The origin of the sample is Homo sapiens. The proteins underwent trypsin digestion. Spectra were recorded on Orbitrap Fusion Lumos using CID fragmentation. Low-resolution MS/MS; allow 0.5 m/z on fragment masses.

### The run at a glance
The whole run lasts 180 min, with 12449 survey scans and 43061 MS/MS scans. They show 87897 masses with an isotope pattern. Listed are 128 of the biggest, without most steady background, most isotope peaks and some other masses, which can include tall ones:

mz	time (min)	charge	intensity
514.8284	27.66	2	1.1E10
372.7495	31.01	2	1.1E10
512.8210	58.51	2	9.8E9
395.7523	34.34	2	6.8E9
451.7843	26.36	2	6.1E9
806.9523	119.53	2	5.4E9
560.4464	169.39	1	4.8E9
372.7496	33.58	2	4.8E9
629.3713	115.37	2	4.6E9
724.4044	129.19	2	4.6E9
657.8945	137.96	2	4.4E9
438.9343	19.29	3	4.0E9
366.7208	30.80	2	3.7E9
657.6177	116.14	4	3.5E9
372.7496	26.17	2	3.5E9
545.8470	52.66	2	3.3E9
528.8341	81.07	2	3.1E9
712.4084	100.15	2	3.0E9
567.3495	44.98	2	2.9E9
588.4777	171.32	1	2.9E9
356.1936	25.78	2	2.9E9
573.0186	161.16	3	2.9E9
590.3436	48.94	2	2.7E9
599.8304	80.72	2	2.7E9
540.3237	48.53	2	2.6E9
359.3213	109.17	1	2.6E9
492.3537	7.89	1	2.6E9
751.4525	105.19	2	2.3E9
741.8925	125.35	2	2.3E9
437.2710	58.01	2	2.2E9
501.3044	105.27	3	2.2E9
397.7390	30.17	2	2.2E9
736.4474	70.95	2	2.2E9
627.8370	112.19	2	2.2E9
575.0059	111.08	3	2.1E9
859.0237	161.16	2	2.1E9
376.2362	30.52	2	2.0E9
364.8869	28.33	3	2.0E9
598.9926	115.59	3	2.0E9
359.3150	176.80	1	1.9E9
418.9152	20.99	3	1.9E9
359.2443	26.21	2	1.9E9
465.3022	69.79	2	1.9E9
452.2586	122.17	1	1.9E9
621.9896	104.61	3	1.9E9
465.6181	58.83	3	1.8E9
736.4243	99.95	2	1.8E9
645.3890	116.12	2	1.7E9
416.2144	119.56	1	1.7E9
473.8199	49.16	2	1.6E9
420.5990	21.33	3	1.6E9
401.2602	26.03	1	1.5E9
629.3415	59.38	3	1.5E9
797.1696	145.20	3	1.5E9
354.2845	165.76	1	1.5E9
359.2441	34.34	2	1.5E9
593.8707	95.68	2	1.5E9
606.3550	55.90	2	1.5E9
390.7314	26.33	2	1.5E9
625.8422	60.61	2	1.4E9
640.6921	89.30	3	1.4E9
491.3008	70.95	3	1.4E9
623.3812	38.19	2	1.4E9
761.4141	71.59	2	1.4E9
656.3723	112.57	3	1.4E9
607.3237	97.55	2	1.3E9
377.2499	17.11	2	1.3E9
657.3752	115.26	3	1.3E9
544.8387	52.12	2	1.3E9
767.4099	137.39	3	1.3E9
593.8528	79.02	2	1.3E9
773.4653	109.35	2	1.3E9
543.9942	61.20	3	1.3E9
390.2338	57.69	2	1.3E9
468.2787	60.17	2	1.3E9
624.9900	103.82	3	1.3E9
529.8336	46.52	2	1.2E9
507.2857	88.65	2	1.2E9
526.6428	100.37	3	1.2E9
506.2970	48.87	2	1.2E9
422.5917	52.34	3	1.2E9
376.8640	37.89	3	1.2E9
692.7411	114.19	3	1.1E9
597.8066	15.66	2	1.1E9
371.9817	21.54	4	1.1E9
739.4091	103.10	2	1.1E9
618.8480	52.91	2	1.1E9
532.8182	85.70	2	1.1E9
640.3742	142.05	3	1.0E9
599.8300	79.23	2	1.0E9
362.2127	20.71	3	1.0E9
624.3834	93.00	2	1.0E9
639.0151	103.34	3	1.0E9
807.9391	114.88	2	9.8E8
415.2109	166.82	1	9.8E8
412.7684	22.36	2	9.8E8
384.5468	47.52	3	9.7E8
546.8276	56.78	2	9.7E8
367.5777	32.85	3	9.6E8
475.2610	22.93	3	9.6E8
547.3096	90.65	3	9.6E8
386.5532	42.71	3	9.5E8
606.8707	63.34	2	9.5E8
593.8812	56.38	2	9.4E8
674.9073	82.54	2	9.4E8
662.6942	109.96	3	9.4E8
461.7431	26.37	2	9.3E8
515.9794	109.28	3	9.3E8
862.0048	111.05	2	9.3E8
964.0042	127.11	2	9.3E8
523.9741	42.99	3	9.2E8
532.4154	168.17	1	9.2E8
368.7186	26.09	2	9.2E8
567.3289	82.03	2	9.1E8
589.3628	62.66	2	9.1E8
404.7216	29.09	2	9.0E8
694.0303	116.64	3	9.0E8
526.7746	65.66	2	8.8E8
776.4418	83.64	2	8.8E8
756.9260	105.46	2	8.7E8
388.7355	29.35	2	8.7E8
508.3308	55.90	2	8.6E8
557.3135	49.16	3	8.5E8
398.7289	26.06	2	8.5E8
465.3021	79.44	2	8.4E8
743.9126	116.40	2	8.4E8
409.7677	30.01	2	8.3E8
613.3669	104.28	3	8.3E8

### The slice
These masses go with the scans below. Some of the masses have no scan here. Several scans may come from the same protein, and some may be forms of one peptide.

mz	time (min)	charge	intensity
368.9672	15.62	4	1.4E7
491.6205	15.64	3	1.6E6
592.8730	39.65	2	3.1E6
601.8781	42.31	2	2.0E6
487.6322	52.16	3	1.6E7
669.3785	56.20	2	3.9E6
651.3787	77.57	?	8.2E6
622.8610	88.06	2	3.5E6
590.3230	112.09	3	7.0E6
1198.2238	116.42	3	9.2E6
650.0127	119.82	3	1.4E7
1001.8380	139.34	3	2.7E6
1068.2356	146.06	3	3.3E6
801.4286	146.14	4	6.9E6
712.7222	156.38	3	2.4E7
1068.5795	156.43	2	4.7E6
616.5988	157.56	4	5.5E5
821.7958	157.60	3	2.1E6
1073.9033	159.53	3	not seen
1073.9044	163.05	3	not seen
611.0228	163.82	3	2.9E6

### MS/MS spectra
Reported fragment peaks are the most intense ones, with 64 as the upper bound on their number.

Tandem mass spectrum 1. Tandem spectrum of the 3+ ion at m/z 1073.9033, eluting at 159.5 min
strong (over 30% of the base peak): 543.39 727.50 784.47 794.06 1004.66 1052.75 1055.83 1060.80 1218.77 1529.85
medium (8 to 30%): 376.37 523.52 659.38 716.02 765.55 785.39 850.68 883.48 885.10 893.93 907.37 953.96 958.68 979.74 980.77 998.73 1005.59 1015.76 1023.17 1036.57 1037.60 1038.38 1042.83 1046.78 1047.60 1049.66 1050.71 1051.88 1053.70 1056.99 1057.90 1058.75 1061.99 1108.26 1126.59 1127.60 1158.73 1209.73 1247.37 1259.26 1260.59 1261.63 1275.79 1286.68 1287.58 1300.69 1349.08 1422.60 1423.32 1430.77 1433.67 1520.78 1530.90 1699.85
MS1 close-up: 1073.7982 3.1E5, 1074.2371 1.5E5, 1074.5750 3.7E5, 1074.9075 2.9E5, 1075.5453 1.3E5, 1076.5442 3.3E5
Top hit: [TMT6plex]-ISIPM[Oxidation]C[Carbamidomethyl]LSLGLVGLSFC[Carbamidomethyl]GADVGGFFK[TMT6plex] (secure)
Peak assignments: y1 at 376.37, b3 at 543.39, b11++ at 716.02, y4 at 727.50, b12++ at 765.55, y5 at 784.47, y5 iso1 at 785.39, b13++ at 794.06, b14++ at 850.68, y6 at 883.48, b15-H2O++ at 885.10, b15++ at 893.93, b16-H2O++ at 958.68, y9 at 1126.59, y9 iso1 at 1127.60, b21-H2O++ at 1209.73, b21++ at 1218.77, b22++ at 1247.37, b9 at 1260.59, b9 iso1 at 1261.63, b23++ at 1275.79, y10 at 1286.68, y10 iso1 at 1287.58, b24++ at 1349.08, b25++ at 1422.60, b11 at 1430.77, y11 at 1433.67, y12 at 1520.78, b12 at 1529.85, b12 iso1 at 1530.90, b14 at 1699.85

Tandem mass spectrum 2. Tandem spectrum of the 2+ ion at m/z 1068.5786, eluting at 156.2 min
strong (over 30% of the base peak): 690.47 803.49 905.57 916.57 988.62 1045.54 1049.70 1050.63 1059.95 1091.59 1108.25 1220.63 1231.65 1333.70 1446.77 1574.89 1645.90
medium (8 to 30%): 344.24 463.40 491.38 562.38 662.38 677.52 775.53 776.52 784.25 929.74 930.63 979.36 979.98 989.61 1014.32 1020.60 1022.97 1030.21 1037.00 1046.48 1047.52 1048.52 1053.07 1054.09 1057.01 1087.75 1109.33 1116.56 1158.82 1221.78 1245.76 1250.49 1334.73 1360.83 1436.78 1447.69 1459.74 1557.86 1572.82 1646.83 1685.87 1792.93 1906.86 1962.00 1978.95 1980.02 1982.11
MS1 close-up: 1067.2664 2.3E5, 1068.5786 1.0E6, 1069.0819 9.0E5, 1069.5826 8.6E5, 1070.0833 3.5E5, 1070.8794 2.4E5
Top hit: [TMT6plex]-NFAQIIEADEVLLFER (secure)
Peak assignments: b1 at 344.24, a2 at 463.40, b2 at 491.38, b3 at 562.38, a4 at 662.38, y5 at 677.52, b4 at 690.47, a5 at 775.53, y6 at 776.52, b5 at 803.49, y7 at 905.57, b6 at 916.57, y8 at 1020.60, b7 at 1045.54, b7 iso1 at 1046.48, prec-H2O++ at 1059.95, y9 at 1091.59, b8 at 1116.56, y10 at 1220.63, y10 iso1 at 1221.78, b9 at 1231.65, y11 at 1333.70, y11 iso1 at 1334.73, b10 at 1360.83, y12 at 1446.77, y12 iso1 at 1447.69, b11 at 1459.74, y13-NH3 at 1557.86, b12 at 1572.82, y13 at 1574.89, y14 at 1645.90, y14 iso1 at 1646.83, b13 at 1685.87, y15 at 1792.93, b15 at 1962.00

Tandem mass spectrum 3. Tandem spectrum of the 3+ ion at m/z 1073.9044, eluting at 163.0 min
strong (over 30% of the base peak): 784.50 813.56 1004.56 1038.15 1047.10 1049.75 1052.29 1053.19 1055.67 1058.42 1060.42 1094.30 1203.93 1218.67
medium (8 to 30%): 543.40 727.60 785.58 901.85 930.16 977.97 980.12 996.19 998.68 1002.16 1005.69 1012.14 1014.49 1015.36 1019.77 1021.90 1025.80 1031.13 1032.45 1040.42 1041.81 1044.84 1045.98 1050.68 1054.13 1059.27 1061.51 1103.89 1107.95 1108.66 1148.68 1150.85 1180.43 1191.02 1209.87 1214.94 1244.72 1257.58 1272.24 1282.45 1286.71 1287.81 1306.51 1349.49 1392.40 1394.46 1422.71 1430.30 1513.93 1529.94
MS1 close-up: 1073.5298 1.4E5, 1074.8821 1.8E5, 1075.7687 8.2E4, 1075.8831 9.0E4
Same precursor as scan 1, but 4 min later. The peaks in common include scan 1's b3, b12, b21++, b24++, b25++, y4, y5 and y10.
Top hit: [TMT6plex]-ISIPM[Oxidation]C[Carbamidomethyl]LSLGLVGLSFC[Carbamidomethyl]GADVGGFFK[TMT6plex] (probable)
Peak assignments: b3 at 543.40, y4 at 727.60, y5 at 784.50, y5 iso1 at 785.58, y7 at 998.68, y9-H2O at 1108.66, b21-H2O++ at 1209.87, b21++ at 1218.67, y10 at 1286.71, y10 iso1 at 1287.81, b24++ at 1349.49, b25++ at 1422.71, b12 at 1529.94

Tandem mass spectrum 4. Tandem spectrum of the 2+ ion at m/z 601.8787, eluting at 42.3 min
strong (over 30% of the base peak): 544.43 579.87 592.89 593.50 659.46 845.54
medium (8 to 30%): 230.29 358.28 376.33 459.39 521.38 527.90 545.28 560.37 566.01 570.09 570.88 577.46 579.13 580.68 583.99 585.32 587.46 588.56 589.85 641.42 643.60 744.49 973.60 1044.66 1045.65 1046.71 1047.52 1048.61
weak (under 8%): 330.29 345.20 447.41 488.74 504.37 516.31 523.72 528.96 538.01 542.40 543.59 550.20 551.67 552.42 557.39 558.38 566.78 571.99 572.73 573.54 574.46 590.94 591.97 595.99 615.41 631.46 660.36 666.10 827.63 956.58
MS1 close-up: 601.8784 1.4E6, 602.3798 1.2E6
Top hit: [TMT6plex]-QTTVPAK[TMT6plex] (secure)
Peak assignments: a1 at 330.29, b1 at 358.28, y1 at 376.33, y2 at 447.41, b2 at 459.39, b3-H2O at 542.40, y3 at 544.43, y3 iso1 at 545.28, b3 at 560.37, prec-H2O++ at 592.89, a4 at 631.46, b4-H2O at 641.42, y4 at 643.60, b4 at 659.46, b4 iso1 at 660.36, y5 at 744.49, y6 at 845.54

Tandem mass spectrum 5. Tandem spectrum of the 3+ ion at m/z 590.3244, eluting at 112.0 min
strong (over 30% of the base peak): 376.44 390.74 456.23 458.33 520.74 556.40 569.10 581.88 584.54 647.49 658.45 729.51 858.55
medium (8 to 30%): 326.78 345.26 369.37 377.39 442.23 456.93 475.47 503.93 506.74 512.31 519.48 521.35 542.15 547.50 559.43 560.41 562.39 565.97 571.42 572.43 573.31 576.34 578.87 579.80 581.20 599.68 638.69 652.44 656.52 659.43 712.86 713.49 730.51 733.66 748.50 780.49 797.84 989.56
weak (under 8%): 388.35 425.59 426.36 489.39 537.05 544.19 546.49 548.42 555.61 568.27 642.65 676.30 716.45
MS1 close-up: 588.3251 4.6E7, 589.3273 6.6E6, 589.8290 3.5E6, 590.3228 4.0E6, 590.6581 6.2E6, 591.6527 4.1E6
Top hit: [TMT6plex]-HLGDQMEASLLAVR (secure)
Peak assignments: b4++ at 326.78, y3 at 345.26, b5++ at 390.74, b6++ at 456.23, y4 at 458.33, b7++ at 520.74, b8-H2O++ at 547.50, b8++ at 556.40, y10++ at 559.43, y5 at 571.42, prec-H2O+++ at 584.54, b10-H2O++ at 647.49, b4 at 652.44, b10++ at 656.52, y6 at 658.45, y6 iso1 at 659.43, b11++ at 712.86, y7 at 729.51, y7 iso1 at 730.51, b12++ at 748.50, b5 at 780.49, y8 at 858.55, y9 at 989.56

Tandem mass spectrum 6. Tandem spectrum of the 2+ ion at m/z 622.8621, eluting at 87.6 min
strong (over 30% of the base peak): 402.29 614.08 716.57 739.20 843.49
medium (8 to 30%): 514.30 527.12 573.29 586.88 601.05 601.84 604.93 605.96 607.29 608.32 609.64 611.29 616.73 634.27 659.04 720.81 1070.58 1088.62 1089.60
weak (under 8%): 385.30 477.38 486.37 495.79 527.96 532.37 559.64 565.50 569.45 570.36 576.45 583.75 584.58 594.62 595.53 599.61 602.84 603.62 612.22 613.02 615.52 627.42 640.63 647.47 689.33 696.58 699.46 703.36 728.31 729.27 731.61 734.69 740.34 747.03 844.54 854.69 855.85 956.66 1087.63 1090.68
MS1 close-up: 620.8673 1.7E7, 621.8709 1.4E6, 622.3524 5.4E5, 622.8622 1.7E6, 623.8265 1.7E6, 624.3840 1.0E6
Top hit: [TMT6plex]-GNLITDLNR (secure)
Peak assignments: y3-NH3 at 385.30, y3 at 402.29, a3 at 486.37, b3 at 514.30, prec-H2O++ at 614.08, b4 at 627.42, b5 at 728.31, b6 at 843.49, b7 at 956.66, b8 at 1070.58

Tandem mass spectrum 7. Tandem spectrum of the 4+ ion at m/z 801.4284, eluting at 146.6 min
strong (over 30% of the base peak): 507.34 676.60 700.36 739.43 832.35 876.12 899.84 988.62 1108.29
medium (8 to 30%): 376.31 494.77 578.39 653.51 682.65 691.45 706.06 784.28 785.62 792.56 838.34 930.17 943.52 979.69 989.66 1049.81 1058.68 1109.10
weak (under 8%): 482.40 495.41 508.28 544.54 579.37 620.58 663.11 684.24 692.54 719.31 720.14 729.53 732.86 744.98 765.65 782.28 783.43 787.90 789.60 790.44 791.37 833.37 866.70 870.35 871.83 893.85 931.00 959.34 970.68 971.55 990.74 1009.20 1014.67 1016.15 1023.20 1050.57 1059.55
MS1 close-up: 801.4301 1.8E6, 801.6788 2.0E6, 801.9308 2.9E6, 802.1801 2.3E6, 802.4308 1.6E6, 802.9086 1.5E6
Top hit: [TMT6plex]-VDIDDHTDLAIEYEVSAVPTVLAMK[TMT6plex] (secure)
Peak assignments: y1 at 376.31, y7++ at 494.77, y2 at 507.34, y2 iso1 at 508.28, y3 at 578.39, y3 iso1 at 579.37, y4 at 691.45, y4 iso1 at 692.54, b12++ at 784.28, b14++ at 930.17, b15++ at 979.69, y7 at 988.62, y7 iso1 at 989.66, b17-H2O++ at 1049.81, b17++ at 1058.68, b18++ at 1108.29

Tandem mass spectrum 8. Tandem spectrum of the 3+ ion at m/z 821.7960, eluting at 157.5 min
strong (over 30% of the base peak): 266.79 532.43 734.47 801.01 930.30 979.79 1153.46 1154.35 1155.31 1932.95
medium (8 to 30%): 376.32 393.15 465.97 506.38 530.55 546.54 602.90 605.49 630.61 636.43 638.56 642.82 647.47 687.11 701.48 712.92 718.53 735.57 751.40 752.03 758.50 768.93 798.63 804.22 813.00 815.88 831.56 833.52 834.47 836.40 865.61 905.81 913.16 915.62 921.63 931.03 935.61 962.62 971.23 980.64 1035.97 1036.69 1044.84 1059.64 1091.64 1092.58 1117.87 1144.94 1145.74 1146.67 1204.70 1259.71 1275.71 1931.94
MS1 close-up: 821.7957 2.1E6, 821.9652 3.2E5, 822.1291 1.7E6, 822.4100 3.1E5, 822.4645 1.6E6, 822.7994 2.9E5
Top hit: [TMT6plex]-YLVEVEELAEEVLADK[TMT6plex]R (secure)
Peak assignments: y2++ at 266.79, b1 at 393.15, y6++ at 465.97, b2 at 506.38, y7++ at 530.55, y2 at 532.43, b7++ at 546.54, b8++ at 602.90, b3 at 605.49, y9++ at 630.61, b9++ at 638.56, y3 at 647.47, y10++ at 687.11, y4-NH3 at 701.48, y4 at 718.53, b4 at 734.47, b4 iso1 at 735.57, y11++ at 751.40, b11-H2O++ at 758.50, y5 at 831.56, b5 at 833.52, b5 iso1 at 834.47, y13++ at 865.61, y14++ at 930.30, b6 at 962.62, y15++ at 979.79, y16++ at 1035.97, y7 at 1059.64, b7 at 1091.64, b7 iso1 at 1092.58, b8 at 1204.70, y9 at 1259.71, b9 at 1275.71, b15 at 1931.94, b15 iso1 at 1932.95

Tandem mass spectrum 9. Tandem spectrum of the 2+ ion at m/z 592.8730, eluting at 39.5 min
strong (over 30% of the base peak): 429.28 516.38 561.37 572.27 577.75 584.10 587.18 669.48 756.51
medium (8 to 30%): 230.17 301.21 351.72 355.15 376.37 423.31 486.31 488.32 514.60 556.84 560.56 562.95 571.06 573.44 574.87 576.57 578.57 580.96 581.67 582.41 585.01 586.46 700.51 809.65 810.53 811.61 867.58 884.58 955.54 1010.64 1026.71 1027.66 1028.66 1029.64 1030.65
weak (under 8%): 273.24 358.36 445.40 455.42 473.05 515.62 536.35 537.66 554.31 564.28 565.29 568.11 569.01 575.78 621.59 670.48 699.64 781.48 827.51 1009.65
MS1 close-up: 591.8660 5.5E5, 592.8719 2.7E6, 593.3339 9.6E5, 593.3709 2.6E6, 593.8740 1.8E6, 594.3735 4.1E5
Top hit: [TMT6plex]-AQSPPVK[TMT6plex] (probable)
Peak assignments: a1 at 273.24, b1 at 301.21, y1-H2O at 358.36, y1 at 376.37, b2 at 429.28, a3 at 488.32, b3 at 516.38, y3 at 572.27, y3 iso1 at 573.44, prec-H2O++ at 584.10, y4 at 669.48, y4 iso1 at 670.48, y5 at 756.51, a6 at 781.48, b6 at 809.65, y6-NH3 at 867.58, y6 at 884.58

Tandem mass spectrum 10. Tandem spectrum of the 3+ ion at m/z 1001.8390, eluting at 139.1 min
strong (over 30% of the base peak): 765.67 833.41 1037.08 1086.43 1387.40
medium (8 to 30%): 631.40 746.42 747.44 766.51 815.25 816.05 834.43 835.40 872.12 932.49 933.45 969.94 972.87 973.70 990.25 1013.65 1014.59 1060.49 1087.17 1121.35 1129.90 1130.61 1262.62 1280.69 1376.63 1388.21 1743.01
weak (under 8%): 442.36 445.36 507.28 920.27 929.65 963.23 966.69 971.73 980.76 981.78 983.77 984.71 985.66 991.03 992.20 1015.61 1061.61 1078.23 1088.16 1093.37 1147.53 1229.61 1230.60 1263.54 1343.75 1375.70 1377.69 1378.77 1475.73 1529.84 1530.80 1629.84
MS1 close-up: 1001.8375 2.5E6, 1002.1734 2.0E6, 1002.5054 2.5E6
Top hit: [TMT6plex]-LVTDQNISENWVIDSGAVSDWNVGR (secure)
Peak assignments: b2 at 442.36, y4 at 445.36, y5 at 631.40, y6 at 746.42, y6 iso1 at 747.44, b11++ at 765.67, b12++ at 815.25, y7 at 833.41, y7 iso1 at 834.43, y8 at 932.49, b15++ at 972.87, b7 at 1013.65, b7 iso1 at 1014.59, y10 at 1060.49, y10 iso1 at 1061.61, b18++ at 1086.43, b19++ at 1129.90, y11-NH3 at 1130.61, y11 at 1147.53, b9 at 1229.61, y12 at 1262.62, y12 iso1 at 1263.54, b10 at 1343.75, y13 at 1375.70, b11 at 1529.84, b11 iso1 at 1530.80

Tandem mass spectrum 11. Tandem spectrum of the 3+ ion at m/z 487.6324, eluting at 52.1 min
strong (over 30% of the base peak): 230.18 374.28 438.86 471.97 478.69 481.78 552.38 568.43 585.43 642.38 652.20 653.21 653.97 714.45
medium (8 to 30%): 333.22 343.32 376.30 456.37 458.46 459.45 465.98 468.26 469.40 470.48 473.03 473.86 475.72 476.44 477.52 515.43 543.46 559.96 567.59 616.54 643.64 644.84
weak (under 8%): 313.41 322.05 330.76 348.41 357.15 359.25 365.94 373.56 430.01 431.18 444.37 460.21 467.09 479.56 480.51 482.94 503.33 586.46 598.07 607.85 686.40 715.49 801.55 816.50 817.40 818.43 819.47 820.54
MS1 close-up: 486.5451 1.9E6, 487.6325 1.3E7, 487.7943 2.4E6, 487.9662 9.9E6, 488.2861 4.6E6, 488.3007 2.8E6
Top hit: [TMT6plex]-LIEESQRK[TMT6plex] (secure)
Peak assignments: b1 at 343.32, y1-NH3 at 359.25, y4++ at 374.28, y1 at 376.30, y5++ at 438.86, b2 at 456.37, prec-H2O+++ at 481.78, y6++ at 503.33, y2-NH3 at 515.43, b7++ at 543.46, y7++ at 559.96, b3 at 585.43, b3 iso1 at 586.46, y3-H2O at 642.38, b4 at 714.45, b4 iso1 at 715.49, b5 at 801.55

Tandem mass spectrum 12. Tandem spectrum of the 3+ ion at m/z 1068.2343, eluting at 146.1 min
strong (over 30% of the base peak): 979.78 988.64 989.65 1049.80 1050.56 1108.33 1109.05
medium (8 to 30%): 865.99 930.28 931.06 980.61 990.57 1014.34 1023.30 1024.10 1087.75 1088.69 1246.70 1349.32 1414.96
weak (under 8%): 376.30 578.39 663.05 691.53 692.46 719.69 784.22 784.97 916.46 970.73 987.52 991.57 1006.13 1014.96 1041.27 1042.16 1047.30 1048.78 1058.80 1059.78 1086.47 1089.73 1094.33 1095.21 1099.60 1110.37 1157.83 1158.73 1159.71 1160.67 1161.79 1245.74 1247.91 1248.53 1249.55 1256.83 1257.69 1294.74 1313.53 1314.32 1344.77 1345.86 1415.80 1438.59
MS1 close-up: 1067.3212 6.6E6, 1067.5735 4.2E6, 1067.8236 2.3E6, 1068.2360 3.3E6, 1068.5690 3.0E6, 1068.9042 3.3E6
The same neutral mass as scan 7, at another charge. Shared peaks include scan 7's b14++, b15++, b17++, b18++, y1, y3, y4 and y7.
Top hit: [TMT6plex]-VDIDDHTDLAIEYEVSAVPTVLAMK[TMT6plex] (secure)
Peak assignments: y1 at 376.30, y3 at 578.39, b10++ at 663.05, y4 at 691.53, y4 iso1 at 692.46, b14++ at 930.28, b15++ at 979.78, y7 at 988.64, y7 iso1 at 989.65, b16-H2O++ at 1014.34, b16++ or y17-H2O++ at 1023.30, b17-H2O++ at 1049.80, b17++ at 1058.80, y8 at 1087.75, b18++ at 1108.33, y9 at 1158.73, y9 iso1 at 1159.71, y10 at 1245.74, b21++ at 1256.83, y11 at 1344.77

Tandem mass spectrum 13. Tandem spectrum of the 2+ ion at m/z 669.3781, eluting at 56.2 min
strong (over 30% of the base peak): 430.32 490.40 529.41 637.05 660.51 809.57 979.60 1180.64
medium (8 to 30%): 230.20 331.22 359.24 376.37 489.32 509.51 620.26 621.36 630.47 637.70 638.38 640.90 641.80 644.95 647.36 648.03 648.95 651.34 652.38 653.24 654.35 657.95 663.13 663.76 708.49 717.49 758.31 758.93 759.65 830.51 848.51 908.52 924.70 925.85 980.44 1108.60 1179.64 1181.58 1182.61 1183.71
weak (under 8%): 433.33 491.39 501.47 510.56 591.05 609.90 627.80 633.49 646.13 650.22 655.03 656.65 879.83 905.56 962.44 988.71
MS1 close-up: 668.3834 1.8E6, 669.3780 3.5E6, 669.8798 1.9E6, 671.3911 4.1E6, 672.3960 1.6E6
Top hit: [TMT6plex]-EAVTSMGGK[TMT6plex] (secure)
Peak assignments: a1 at 331.22, b1 at 359.24, y1 at 376.37, b2 at 430.32, y2 at 433.33, y3 at 490.40, y3 iso1 at 491.39, a3 at 501.47, b3 at 529.41, y4 at 621.36, b4 at 630.47, prec-H2O++ at 660.51, y5 at 708.49, b5 at 717.49, y6 at 809.57, b6-H2O at 830.51, b6 at 848.51, b7 at 905.56, y7 at 908.52, b8 at 962.44, y8 at 979.60, y8 iso1 at 980.44

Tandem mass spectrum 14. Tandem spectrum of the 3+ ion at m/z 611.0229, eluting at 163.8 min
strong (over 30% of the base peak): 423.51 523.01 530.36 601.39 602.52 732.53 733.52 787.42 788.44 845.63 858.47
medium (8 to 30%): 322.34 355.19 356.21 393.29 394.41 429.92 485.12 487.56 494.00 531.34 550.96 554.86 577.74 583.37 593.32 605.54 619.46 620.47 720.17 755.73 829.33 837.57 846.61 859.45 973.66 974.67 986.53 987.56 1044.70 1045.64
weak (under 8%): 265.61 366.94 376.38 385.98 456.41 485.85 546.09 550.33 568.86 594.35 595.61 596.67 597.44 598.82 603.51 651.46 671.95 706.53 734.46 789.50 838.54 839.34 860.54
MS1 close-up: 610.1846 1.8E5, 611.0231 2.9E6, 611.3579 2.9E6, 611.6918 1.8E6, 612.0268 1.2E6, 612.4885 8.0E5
Top hit: [TMT6plex]-ILYLIQAWAHAFR (secure)
Peak assignments: y4++ at 265.61, y2 at 322.34, y3 at 393.29, y6++ at 394.41, b5++ at 423.51, y7++ at 429.92, b2 at 456.41, b6++ at 487.56, y8++ at 494.00, b7++ at 523.01, y4 at 530.36, y4 iso1 at 531.34, y9++ at 550.33, y5-H2O at 583.37, y5 at 601.39, b3 at 619.46, b3 iso1 at 620.47, b9++ at 651.46, b10++ at 720.17, b4 at 732.53, b4 iso1 at 733.52, b11++ at 755.73, y6 at 787.42, y6 iso1 at 788.44, b12++ at 829.33, b5 at 845.63, b5 iso1 at 846.61, y7 at 858.47, y7 iso1 at 859.45, b6 at 973.66, b6 iso1 at 974.67, y8 at 986.53, y8 iso1 at 987.56, b7 at 1044.70, b7 iso1 at 1045.64

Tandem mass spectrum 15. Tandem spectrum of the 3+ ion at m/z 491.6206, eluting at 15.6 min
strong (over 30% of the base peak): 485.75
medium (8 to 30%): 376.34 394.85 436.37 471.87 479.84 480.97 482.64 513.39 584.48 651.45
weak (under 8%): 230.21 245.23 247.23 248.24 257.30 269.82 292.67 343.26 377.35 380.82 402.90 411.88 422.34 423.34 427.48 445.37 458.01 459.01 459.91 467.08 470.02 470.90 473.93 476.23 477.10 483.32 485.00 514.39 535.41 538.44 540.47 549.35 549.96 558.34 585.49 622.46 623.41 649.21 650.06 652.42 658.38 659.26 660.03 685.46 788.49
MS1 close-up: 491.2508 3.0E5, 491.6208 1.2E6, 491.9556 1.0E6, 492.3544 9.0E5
Top hit: [TMT6plex]-NHGIHTAHK[TMT6plex] (secure)
Peak assignments: y2++ at 257.30, y4++ at 343.26, y1 at 376.34, y1 iso1 at 377.35, b5++ at 394.85, y5++ at 411.88, b6-H2O++ at 436.37, b6++ at 445.37, b7-H2O++ at 471.87, b7++ at 480.97, prec-H2O+++ at 485.75, y2 at 513.39, y2 iso1 at 514.39, b8++ at 549.35, y3 at 584.48, y3 iso1 at 585.49, b4 at 651.45, b4 iso1 at 652.42, y4 at 685.46, b5 at 788.49

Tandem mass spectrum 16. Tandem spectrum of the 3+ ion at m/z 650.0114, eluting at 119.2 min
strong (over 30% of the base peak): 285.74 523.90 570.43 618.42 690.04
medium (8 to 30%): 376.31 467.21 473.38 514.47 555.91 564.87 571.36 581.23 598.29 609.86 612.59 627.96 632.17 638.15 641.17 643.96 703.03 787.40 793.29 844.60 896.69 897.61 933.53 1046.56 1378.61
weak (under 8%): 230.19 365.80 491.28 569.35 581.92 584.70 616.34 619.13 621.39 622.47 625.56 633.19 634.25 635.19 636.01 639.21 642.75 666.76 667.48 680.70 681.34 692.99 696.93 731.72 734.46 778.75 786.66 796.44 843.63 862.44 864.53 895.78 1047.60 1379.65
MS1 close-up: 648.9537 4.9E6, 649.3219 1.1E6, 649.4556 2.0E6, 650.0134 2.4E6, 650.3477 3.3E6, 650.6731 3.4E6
Top hit: [TMT6plex]-DLFEQALDGC[Carbamidomethyl]PPK[TMT6plex] (secure)
Peak assignments: y3++ at 285.74, y4++ at 365.80, y1 at 376.31, b6++ at 467.21, y2 at 473.38, b7++ at 523.90, y3 at 570.43, y3 iso1 at 571.36, b8++ at 581.23, b9++ at 609.86, prec-H2O+++ at 643.96, b10++ at 690.04, b4 at 734.46, y5 at 787.40, b5 at 862.44, b6 at 933.53, b7 at 1046.56, b7 iso1 at 1047.60, b10 at 1378.61, b10 iso1 at 1379.65

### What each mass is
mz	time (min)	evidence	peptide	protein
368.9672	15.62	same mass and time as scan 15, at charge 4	[TMT6plex]-NHGIHTAHK[TMT6plex]	ACP1
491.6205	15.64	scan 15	[TMT6plex]-NHGIHTAHK[TMT6plex]	ACP1
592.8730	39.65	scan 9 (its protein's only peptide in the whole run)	[TMT6plex]-AQSPPVK[TMT6plex]	KIFC3 (rests on one peptide)
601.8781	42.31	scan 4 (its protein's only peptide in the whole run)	[TMT6plex]-QTTVPAK[TMT6plex]	TEDC2 (rests on one peptide)
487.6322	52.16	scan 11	[TMT6plex]-LIEESQRK[TMT6plex]	PNN
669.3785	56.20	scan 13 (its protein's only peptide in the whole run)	[TMT6plex]-EAVTSMGGK[TMT6plex]	TRIM34 (rests on one peptide)
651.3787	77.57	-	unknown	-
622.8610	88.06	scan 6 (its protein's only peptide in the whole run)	[TMT6plex]-GNLITDLNR	CSPP1 (rests on one peptide)
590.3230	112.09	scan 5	[TMT6plex]-HLGDQMEASLLAVR	FYCO1
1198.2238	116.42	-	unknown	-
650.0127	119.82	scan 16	[TMT6plex]-DLFEQALDGC[Carbamidomethyl]PPK[TMT6plex]	XAB2
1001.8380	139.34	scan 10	[TMT6plex]-LVTDQNISENWVIDSGAVSDWNVGR	ACP1
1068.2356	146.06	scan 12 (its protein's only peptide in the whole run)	[TMT6plex]-VDIDDHTDLAIEYEVSAVPTVLAMK[TMT6plex]	TXN2 (rests on one peptide)
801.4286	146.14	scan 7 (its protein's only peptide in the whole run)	[TMT6plex]-VDIDDHTDLAIEYEVSAVPTVLAMK[TMT6plex]	TXN2 (rests on one peptide)
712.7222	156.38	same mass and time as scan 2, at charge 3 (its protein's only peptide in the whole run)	[TMT6plex]-NFAQIIEADEVLLFER	RRAGA (rests on one peptide)
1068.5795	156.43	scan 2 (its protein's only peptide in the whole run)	[TMT6plex]-NFAQIIEADEVLLFER	RRAGA (rests on one peptide)
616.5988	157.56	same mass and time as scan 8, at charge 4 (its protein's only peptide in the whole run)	[TMT6plex]-YLVEVEELAEEVLADK[TMT6plex]R	PDRG1 (rests on one peptide)
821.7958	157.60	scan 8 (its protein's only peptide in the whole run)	[TMT6plex]-YLVEVEELAEEVLADK[TMT6plex]R	PDRG1 (rests on one peptide)
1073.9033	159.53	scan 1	[TMT6plex]-ISIPM[Oxidation]C[Carbamidomethyl]LSLGLVGLSFC[Carbamidomethyl]GADVGGFFK[TMT6plex]	GANAB
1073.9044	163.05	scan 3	[TMT6plex]-ISIPM[Oxidation]C[Carbamidomethyl]LSLGLVGLSFC[Carbamidomethyl]GADVGGFFK[TMT6plex]	GANAB
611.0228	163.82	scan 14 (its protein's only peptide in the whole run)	[TMT6plex]-ILYLIQAWAHAFR	HGS (rests on one peptide)

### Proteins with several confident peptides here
- Scans 10 and 15: 2 peptides of Isoform 2 of Low molecular weight phosphotyrosine protein phosphatase (ACP1, P24666-2). These scans cover residues 30-54 and 66-74 of its 158 residues.